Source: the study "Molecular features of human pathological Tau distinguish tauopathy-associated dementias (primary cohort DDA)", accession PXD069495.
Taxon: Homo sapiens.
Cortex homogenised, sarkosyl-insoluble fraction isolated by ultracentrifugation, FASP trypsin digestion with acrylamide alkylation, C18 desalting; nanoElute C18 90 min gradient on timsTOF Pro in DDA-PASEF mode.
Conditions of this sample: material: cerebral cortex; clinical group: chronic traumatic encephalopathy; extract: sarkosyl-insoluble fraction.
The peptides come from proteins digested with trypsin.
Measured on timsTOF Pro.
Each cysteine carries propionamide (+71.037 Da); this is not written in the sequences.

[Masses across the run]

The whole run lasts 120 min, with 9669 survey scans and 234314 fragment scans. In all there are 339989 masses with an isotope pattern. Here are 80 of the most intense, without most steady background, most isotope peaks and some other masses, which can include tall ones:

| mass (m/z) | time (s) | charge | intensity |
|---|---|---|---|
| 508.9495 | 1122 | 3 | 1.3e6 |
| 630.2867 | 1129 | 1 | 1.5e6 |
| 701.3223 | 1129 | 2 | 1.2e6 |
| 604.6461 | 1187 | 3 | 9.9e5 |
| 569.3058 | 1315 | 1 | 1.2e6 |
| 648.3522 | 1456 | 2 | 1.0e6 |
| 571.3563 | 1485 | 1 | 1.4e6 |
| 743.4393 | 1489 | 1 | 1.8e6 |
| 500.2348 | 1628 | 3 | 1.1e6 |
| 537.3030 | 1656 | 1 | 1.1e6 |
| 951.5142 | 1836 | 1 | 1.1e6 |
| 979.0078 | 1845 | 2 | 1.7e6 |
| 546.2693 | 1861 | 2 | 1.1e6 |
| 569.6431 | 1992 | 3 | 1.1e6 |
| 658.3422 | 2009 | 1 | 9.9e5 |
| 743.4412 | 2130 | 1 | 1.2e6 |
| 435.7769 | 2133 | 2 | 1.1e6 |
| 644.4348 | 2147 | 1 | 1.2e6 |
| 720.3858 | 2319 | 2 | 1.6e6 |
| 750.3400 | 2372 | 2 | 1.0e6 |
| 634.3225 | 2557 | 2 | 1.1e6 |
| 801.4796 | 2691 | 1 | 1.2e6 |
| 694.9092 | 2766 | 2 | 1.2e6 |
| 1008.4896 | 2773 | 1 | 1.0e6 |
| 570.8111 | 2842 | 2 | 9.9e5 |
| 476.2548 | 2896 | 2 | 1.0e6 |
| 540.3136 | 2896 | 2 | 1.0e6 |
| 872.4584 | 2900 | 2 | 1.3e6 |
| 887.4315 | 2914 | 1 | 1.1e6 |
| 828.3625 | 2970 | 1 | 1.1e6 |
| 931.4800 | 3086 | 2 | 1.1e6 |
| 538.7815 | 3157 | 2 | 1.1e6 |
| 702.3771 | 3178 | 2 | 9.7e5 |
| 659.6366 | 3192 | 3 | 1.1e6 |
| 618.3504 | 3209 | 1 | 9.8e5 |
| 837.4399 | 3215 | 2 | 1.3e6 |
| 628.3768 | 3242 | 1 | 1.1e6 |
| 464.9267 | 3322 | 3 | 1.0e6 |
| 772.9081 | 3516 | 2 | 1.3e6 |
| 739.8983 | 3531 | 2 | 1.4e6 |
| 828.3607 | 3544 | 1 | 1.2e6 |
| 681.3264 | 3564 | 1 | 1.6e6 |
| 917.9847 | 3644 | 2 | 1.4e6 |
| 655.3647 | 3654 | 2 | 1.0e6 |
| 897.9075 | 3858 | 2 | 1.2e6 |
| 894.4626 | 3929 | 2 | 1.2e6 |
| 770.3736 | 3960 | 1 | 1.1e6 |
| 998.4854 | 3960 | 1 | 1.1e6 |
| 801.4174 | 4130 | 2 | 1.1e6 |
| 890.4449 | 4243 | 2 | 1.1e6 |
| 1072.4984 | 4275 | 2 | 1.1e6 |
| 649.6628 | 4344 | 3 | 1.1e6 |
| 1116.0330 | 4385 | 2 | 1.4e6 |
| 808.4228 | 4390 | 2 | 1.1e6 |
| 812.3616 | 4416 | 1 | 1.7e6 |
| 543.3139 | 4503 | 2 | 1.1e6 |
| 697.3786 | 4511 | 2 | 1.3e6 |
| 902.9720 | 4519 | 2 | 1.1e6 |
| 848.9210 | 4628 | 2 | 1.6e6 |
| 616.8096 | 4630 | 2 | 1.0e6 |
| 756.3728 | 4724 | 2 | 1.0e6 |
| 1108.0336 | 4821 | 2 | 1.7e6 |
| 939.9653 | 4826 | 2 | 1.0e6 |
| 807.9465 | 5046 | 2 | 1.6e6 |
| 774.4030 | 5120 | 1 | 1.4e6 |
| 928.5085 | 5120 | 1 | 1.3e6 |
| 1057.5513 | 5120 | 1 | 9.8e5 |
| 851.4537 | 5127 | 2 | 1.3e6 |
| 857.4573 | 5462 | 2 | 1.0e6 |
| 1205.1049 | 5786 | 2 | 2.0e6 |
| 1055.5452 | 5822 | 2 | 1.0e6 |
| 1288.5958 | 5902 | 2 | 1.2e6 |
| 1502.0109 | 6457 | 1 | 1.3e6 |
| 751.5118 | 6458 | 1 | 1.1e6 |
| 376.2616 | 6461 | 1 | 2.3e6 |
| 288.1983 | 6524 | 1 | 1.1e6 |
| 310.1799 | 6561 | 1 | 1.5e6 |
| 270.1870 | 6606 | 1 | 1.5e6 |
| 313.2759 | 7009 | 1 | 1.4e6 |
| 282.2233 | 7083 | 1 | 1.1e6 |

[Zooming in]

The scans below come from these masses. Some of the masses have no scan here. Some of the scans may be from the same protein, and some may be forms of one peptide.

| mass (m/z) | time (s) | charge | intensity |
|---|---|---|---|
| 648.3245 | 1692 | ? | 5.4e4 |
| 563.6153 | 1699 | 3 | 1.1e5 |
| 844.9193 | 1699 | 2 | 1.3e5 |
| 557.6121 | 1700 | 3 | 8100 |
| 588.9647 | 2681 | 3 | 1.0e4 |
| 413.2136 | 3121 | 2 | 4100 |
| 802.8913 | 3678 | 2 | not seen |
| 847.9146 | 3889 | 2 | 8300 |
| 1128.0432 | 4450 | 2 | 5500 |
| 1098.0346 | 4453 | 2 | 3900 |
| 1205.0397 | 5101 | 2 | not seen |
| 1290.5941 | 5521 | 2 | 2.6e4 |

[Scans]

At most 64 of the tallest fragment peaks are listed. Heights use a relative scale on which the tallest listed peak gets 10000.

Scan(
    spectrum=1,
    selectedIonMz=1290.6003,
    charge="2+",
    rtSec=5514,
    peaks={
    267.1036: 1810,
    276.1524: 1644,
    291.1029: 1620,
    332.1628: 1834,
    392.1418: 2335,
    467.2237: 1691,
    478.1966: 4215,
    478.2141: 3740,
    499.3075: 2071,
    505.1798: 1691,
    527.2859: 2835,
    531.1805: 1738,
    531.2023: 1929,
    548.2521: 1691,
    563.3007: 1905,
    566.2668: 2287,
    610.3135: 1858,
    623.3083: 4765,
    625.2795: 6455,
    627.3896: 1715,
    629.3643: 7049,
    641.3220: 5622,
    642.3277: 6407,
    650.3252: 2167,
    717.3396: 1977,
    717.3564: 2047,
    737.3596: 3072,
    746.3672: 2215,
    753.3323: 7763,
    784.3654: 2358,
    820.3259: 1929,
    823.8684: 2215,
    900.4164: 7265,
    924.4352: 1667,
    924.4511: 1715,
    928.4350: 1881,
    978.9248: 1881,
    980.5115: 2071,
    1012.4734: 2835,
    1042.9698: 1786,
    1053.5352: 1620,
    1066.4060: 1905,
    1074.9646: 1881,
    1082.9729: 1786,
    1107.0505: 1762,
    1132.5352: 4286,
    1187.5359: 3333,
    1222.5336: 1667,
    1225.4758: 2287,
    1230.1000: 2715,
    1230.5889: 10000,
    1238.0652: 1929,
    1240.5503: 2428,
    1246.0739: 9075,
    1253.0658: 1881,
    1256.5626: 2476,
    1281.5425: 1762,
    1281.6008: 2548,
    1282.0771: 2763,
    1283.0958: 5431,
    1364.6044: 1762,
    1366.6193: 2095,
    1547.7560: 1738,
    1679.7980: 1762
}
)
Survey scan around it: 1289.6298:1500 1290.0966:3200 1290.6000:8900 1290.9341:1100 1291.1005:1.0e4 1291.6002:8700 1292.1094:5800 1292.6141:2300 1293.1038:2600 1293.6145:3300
Annotated peaks: 276.1524 (y3+), 478.2141 (y5+), 625.2795 (y6+), 753.3323 (y7+), 900.4164 (y8+), 527.2859 (b5+), 641.3220 (b6+), 924.4352 (b9+), 1240.5503 (b12+), 623.3083 (b6-H2O+), 1222.5336 (b12-H2O+), 1281.6008 (p-H2O++), 1282.0771 (p-NH3++), 467.2237 (internal PSNPA)
Likeliest peptide: TLQPSNPADSN[+0.9840]NPETLFQFSDSVA
Probability correct: 35%
Competing matches: TLQPSNPADSNN[+0.9840]PETLFQFSDSVA [35%]; TLQPSNPADSNNPETLFQFSDSVA picked at isotope +1 [20%]

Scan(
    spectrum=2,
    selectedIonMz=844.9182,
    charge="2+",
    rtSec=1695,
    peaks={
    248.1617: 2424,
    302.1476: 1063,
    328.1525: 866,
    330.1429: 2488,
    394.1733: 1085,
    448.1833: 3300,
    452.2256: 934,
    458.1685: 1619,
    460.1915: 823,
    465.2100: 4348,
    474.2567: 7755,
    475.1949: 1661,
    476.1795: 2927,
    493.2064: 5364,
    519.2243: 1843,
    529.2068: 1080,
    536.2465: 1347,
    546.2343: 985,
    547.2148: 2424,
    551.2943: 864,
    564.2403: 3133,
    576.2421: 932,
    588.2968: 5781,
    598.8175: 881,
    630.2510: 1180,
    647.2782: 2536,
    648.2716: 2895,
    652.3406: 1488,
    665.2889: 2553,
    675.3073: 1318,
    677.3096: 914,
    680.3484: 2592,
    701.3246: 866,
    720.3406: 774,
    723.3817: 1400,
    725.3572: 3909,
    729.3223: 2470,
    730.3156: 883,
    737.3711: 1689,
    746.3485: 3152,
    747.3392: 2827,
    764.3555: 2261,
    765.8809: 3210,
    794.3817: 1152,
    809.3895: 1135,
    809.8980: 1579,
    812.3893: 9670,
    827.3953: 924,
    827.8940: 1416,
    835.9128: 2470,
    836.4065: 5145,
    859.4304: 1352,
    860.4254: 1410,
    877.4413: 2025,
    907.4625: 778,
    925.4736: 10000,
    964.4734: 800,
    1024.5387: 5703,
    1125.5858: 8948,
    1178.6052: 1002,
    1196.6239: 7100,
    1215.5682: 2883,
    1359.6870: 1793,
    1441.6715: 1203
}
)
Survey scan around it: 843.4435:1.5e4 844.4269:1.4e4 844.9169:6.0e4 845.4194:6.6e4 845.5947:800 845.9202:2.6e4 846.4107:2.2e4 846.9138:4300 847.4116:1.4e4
Annotated peaks: 248.1617 (y2+), 474.2567 (y4+), 588.2968 (y5+), 725.3572 (y6+), 812.3893 (y7+), 925.4736 (y8+), 1024.5387 (y9+), 1125.5858 (y10+), 1196.6239 (y11+), 598.8175 (y11++), 1359.6870 (y12+), 680.3484 (y12++), 737.3711 (y13++), 765.8809 (y14++), 809.3895 (y15++), 330.1429 (b4+), 493.2064 (b5+), 564.2403 (b6+), 665.2889 (b7+), 764.3555 (b8+), 877.4413 (b9+), 964.4734 (b10+), 1215.5682 (b12+), 1441.6715 (b14+), 794.3817 (y7-H2O+), 907.4625 (y8-H2O+), 1178.6052 (y11-H2O+), 475.1949 (b5-H2O+), 476.1795 (b5-NH3+), 546.2343 (b6-H2O+), 547.2148 (b6-NH3+), 647.2782 (b7-H2O+), 746.3485 (b8-H2O+), 747.3392 (b8-NH3+), 859.4304 (b9-H2O+), 302.1476 (a4+), 465.2100 (a5+), 536.2465 (a6+), 835.9128 (p-H2O++), 836.4065 (p-NH3++), 328.1525 (internal PET), 452.2256 (internal ISHN), 809.8980 (y15++ 13C)
Likeliest peptide: ASGNYATVISHNPETK
Probability correct: 99%

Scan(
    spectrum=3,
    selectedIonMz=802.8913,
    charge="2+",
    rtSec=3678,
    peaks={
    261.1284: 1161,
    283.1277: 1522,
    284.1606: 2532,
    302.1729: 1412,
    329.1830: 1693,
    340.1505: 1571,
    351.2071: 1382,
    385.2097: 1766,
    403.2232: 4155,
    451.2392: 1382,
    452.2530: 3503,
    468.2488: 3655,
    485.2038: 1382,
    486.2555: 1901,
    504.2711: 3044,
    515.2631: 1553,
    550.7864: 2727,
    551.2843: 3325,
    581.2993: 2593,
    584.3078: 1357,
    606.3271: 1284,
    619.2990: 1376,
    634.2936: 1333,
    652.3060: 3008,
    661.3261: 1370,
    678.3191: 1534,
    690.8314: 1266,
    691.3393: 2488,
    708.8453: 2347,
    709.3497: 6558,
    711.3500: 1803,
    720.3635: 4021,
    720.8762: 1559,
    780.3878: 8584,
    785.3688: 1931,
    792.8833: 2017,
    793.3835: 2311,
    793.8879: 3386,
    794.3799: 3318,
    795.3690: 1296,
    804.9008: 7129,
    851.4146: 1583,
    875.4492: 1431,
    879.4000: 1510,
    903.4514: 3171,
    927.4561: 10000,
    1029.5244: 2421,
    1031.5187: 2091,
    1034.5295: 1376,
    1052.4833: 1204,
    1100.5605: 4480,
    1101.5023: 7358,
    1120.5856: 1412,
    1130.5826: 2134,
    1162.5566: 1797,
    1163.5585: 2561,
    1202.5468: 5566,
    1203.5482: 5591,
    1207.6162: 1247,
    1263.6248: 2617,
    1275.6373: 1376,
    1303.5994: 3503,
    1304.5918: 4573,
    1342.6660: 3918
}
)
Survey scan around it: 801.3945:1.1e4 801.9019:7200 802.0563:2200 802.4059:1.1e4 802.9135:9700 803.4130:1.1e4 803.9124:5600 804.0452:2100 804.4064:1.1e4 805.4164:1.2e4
Annotated peaks: 351.2071 (y3+), 452.2530 (y4+), 581.2993 (y5+), 709.3497 (y6+), 780.3878 (y7+), 927.4561 (y8+), 1101.5023 (y9+), 1202.5468 (y10+), 1303.5994 (y11+), 652.3060 (y11++), 708.8453 (y12++), 302.1729 (b3+), 403.2232 (b4+), 504.2711 (b5+), 678.3191 (b6+), 691.3393 (y6-H2O+), 284.1606 (b3-H2O+), 385.2097 (b4-H2O+), 486.2555 (b5-H2O+), 793.8879 (p-H2O++), 794.3799 (p-NH3++), 1203.5482 (y10+ 13C), 1304.5918 (y11+ 13C)
Likeliest peptide: TSLTTCFAQETFGK
Probability correct: 99%

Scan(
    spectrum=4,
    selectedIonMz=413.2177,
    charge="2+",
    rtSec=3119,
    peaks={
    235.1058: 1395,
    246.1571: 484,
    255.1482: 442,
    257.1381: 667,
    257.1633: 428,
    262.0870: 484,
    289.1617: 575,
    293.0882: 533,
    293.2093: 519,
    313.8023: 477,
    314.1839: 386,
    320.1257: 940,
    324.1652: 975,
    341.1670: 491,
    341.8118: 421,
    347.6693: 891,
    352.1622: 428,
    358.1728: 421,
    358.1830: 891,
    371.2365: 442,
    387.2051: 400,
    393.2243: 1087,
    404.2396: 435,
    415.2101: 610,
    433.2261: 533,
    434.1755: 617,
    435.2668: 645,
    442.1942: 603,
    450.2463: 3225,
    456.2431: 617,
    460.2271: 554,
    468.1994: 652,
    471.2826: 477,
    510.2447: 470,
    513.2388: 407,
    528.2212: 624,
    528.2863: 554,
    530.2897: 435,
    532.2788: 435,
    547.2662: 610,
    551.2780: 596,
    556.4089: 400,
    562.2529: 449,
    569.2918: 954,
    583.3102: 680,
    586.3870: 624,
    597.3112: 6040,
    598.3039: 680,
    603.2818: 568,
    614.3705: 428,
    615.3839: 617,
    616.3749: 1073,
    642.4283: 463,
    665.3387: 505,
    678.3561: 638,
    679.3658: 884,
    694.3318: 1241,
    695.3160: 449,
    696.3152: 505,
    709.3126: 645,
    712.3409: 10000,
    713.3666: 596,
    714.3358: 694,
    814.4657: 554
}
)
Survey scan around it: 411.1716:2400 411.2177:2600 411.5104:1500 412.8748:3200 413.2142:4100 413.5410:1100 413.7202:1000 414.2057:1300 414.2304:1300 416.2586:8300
Annotated peaks: 246.1571 (y2+), 393.2243 (y3+), 450.2463 (y4+), 597.3112 (y5+), 712.3409 (y6+), 694.3318 (y6-H2O+), 695.3160 (y6-NH3+), 347.6693 (y6-H2O++), 358.1728 (b3-H2O+), 320.1257 (internal DFG)
Likeliest peptide: IDFGFAR
Probability correct: 99%

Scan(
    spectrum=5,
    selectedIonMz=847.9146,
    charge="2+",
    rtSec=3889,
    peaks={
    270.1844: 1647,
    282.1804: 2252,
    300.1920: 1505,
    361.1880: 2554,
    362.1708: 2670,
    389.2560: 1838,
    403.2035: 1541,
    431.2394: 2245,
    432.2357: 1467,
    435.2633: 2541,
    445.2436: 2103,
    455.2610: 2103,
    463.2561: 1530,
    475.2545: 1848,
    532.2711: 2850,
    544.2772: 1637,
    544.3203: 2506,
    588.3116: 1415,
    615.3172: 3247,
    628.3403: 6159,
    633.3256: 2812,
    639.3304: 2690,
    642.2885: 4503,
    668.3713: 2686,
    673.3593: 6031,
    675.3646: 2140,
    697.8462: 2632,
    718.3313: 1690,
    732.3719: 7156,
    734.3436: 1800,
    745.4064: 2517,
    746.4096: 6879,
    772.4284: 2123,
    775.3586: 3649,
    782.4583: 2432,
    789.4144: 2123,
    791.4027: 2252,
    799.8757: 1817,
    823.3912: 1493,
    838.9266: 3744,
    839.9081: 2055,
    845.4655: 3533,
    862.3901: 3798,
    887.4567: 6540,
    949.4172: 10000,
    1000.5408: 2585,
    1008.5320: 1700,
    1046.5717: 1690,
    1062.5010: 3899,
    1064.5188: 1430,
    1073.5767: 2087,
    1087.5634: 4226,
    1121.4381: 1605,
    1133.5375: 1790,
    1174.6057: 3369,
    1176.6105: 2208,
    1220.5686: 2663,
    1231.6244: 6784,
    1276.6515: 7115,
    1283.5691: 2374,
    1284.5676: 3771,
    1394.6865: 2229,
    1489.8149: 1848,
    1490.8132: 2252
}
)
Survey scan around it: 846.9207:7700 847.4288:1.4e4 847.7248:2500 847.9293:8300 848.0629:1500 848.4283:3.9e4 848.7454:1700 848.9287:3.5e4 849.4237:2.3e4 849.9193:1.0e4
Annotated peaks: 445.2436 (y4+), 532.2711 (y5+), 718.3313 (y7+), 775.3586 (y8+), 862.3901 (y9+), 949.4172 (y10+), 1062.5010 (y11+), 1133.5375 (y12+), 1220.5686 (y13+), 362.1708 (b3+), 475.2545 (b4+), 633.3256 (b6+), 746.4096 (b7+), 544.2772 (b5-H2O+), 615.3172 (b6-H2O+), 838.9266 (p-H2O++)
Likeliest peptide: DVFLSAISSGADSPNSK
Probability correct: 99%

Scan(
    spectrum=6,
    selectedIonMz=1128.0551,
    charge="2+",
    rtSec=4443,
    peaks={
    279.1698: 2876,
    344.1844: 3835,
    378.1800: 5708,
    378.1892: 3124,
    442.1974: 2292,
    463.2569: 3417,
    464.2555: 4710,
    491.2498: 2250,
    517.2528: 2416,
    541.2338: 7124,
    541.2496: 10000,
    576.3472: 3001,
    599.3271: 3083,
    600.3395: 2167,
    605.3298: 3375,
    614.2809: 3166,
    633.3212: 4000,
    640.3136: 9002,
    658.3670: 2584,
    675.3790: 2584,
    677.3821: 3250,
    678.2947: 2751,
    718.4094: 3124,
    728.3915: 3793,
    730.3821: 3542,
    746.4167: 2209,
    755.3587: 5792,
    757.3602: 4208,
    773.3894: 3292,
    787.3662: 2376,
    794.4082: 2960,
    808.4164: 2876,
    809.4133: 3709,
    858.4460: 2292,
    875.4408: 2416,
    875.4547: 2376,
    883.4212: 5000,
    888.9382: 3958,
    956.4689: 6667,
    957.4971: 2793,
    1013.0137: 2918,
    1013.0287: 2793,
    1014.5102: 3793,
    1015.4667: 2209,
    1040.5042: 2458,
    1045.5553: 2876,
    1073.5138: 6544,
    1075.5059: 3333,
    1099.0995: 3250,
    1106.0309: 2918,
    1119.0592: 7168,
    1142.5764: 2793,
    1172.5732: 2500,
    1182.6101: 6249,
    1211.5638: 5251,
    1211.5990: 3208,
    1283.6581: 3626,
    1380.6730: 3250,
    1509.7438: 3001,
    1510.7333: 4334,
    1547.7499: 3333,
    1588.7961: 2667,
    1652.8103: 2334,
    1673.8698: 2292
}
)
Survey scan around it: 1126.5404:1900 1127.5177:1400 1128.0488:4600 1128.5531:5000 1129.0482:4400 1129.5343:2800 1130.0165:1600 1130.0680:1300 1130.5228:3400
Annotated peaks: 378.1800 (y3+), 541.2496 (y4+), 640.3136 (y5+), 787.3662 (y6+), 1073.5138 (y9+), 1380.6730 (y12+), 1509.7438 (y13+), 755.3587 (y13++), 956.4689 (y17++), 1013.0137 (y18++), 344.1844 (b3+), 491.2498 (b4+), 675.3790 (b6+), 746.4167 (b7+), 875.4547 (b8+), 1045.5553 (b10+), 1182.6101 (b11+), 1283.6581 (b12+), 808.4164 (b15++), 728.3915 (b7-H2O+), 633.3212 (b12-H2O++), 463.2569 (a4+), 718.4094 (a7+), 1119.0592 (p-H2O++)
Likeliest peptide: TELFIAAEGIHTGQFVYCGK
Probability correct: 99%

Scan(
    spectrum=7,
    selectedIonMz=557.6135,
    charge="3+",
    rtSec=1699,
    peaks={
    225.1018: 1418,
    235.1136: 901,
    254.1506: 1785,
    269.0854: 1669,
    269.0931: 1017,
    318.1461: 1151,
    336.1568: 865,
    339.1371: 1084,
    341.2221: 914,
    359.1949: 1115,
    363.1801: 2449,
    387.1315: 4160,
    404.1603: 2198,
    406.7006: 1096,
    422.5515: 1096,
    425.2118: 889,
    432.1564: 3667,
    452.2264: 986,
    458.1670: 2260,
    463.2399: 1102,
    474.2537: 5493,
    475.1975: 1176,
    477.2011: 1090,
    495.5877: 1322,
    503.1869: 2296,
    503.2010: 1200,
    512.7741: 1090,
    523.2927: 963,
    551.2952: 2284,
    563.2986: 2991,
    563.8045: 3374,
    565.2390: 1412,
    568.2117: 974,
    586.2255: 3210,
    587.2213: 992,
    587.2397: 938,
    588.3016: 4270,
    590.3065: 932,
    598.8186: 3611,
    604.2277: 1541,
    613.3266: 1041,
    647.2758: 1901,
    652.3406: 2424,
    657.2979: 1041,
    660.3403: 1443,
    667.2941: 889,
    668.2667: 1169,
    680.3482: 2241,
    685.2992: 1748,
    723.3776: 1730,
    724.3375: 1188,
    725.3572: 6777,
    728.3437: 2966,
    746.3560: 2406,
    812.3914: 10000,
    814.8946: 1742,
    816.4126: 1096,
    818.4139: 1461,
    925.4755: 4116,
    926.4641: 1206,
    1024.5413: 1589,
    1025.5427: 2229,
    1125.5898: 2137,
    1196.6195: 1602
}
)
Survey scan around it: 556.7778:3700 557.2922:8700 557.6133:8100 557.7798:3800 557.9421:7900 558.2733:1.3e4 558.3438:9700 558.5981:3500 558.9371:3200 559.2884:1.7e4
Compared with scan 2, the neutral mass is about 18.00 Da lighter. Shared peaks include scan 2's y6+, y7+, y8+, y9+, y10+, y11+, y11++ and y12++. Moved by the same mass: that scan's b5+ to 475.1975, b7+ to 647.2758, b8+ to 746.3560.
Annotated peaks: 474.2537 (y4+), 588.3016 (y5+), 725.3572 (y6+), 363.1801 (y6++), 812.3914 (y7+), 406.7006 (y7++), 925.4755 (y8+), 463.2399 (y8++), 1024.5413 (y9+), 512.7741 (y9++), 1125.5898 (y10+), 563.2986 (y10++), 1196.6195 (y11+), 598.8186 (y11++), 680.3482 (y12++), 475.1975 (b5+), 647.2758 (b7+), 746.3560 (b8+), 359.1949 (y3-H2O+), 590.3065 (y11-NH3++), 458.1670 (b5-NH3+), 728.3437 (b8-H2O+), 318.1461 (internal YAT-H2O), 336.1568 (internal YAT), 452.2264 (internal ISHN), 563.8045 (y10++ 13C)
Likeliest peptide: AS[-18.0106]GNYATVISHNPETK
Probability correct: 85%

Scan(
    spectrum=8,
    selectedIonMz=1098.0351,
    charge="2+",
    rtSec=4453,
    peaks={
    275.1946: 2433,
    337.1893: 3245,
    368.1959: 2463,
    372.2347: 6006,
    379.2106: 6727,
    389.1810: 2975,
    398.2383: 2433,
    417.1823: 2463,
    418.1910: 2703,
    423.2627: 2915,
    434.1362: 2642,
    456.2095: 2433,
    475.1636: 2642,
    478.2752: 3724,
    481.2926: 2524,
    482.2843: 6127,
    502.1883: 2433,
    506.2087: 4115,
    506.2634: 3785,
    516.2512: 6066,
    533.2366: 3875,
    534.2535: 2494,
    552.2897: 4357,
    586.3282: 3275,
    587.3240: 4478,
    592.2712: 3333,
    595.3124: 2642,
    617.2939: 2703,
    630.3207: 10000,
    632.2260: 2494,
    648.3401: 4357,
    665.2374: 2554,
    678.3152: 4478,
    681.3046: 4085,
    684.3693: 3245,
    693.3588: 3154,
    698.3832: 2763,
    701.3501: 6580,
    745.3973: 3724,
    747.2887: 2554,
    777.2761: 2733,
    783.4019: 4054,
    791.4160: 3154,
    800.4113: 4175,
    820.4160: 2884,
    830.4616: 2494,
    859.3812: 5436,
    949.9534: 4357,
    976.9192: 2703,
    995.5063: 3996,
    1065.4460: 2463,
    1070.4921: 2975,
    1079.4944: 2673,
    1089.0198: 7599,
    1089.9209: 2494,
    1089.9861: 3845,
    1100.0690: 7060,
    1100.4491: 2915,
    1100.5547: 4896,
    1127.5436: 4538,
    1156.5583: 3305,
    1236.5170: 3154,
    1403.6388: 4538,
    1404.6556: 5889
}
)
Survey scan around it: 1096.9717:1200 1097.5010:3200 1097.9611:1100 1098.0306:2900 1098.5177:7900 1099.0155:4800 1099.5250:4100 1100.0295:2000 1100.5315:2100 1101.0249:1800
Annotated peaks: 630.3207 (y6+), 586.3282 (b6+), 701.3501 (b7+), 800.4113 (b8+), 368.1959 (b4-H2O+), 783.4019 (b8-NH3+), 1156.5583 (b11-H2O+), 1089.0198 (p-H2O++)
Likeliest peptide: NLASLSDVCSIDYISGNPQK
Probability correct: 60%

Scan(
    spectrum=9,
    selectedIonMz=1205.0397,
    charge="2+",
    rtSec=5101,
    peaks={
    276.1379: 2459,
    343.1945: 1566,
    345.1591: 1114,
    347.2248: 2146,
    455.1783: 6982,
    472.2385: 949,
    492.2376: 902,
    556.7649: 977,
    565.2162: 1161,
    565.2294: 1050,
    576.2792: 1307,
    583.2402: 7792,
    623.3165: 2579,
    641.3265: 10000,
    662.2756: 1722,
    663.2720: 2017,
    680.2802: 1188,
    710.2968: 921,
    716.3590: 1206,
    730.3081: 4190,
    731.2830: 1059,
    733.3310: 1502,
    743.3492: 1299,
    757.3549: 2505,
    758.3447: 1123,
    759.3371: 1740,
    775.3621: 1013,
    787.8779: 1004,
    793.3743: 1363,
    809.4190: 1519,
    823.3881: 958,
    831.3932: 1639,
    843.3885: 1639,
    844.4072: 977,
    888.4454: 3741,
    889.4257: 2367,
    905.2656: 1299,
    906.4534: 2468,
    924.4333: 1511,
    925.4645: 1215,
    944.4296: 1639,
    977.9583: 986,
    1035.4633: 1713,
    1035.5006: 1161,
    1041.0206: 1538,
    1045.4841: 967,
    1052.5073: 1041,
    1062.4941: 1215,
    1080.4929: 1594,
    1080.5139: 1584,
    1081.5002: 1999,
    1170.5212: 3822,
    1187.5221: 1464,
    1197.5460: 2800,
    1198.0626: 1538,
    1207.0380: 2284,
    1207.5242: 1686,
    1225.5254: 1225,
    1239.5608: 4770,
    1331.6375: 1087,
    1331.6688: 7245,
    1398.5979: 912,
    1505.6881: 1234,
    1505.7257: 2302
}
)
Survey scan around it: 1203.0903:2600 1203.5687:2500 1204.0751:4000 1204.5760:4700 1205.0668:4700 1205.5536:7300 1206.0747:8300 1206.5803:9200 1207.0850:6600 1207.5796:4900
Annotated peaks: 455.1783 (y4+), 583.2402 (y5+), 730.3081 (y6+), 843.3885 (y7+), 944.4296 (y8+), 1170.5212 (y10+), 1398.5979 (y12+), 343.1945 (b3+), 641.3265 (b6+), 809.4190 (b8+), 924.4333 (b9+), 1239.5608 (b12+), 565.2294 (y5-H2O+), 623.3165 (b6-H2O+), 716.3590 (internal PETLFQ)
Likeliest peptide: TLQPSNPADSNNPETLFQFSDS
Probability correct: 99%

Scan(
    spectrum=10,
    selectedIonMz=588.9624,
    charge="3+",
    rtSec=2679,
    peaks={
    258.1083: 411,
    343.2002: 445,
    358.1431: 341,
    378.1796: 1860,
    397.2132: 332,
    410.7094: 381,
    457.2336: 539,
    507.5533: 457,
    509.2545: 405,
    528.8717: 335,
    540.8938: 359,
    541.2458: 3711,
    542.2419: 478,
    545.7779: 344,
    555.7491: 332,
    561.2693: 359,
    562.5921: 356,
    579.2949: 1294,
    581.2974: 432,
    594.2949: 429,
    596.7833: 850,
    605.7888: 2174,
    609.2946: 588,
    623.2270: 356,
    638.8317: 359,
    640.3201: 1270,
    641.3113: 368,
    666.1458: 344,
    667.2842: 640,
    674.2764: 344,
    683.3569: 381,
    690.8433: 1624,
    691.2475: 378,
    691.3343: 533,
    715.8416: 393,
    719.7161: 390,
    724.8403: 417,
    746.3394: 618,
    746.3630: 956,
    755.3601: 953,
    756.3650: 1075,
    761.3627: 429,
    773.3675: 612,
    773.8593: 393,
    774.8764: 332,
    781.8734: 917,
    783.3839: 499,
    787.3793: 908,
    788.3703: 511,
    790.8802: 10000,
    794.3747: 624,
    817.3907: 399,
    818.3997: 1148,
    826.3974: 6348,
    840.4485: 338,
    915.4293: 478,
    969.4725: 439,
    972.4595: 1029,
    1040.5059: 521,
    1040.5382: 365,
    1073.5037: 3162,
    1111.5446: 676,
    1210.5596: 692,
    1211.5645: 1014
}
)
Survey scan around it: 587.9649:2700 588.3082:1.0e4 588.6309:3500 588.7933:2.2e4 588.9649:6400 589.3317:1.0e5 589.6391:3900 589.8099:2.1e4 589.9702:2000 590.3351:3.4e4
Against scan 6, the neutral mass is about 490.23 Da lighter. Shared peaks include scan 6's y3+, y4+, y5+, y6+, y9+ and y13++.
Annotated peaks: 378.1796 (y3+), 541.2458 (y4+), 640.3201 (y5+), 787.3793 (y6+), 915.4293 (y7+), 972.4595 (y8+), 1073.5037 (y9+), 1210.5596 (y10+), 605.7888 (y10++), 690.8433 (y12++), 755.3601 (y13++), 790.8802 (y14++), 826.3974 (y15++), 397.2132 (b8++), 596.7833 (y10-H2O++), 746.3630 (y13-H2O++), 781.8734 (y14-H2O++), 817.3907 (y15-H2O++), 258.1083 (internal AEG), 1211.5645 (y10+ 13C)
Likeliest peptide: IAAEGIHTGQFVYCGK
Probability correct: 99%

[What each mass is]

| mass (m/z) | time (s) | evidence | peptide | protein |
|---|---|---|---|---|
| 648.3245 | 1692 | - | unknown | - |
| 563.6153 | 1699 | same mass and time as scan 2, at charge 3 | ASGNYATVISHNPETK | RPL8 |
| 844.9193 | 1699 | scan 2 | ASGNYATVISHNPETK | RPL8 |
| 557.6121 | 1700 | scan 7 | AS[-18.0106]GNYATVISHNPETK | RPL8 |
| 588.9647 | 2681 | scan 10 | IAAEGIHTGQFVYCGK | RPL8 |
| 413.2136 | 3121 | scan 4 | IDFGFAR | RPS6KA5 (or a close relative) |
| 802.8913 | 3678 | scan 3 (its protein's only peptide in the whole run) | TSLTTCFAQETFGK | RAB28 (rests on one peptide) |
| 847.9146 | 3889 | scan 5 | DVFLSAISSGADSPNSK | TDRD7 |
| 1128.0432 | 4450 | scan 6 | TELFIAAEGIHTGQFVYCGK | RPL8 |
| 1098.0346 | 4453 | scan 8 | NLASLSDVCSIDYISGNPQK (uncertain) | TDRD7, if the peptide is right |
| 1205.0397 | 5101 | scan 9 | TLQPSNPADSNNPETLFQFSDS | RPS6KA5 |
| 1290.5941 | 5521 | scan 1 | TLQPSNPADSN[+0.9840]NPETLFQFSDSVA (modification uncertain) | RPS6KA5 |

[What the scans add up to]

- Scans 1, 4 and 9: 3 peptides of Ribosomal protein S6 kinase alpha-5 (RPS6KA5, O75582). These scans cover residues 564-570 and 779-802 of its 802 residues. 1 of the peptides could also come from a close relative.
- Scans 2, 6, 7 and 10: 3 peptides of Large ribosomal subunit protein uL2 (RPL8, P62917). These scans cover residues 73-92 and 129-144 of its 257 residues.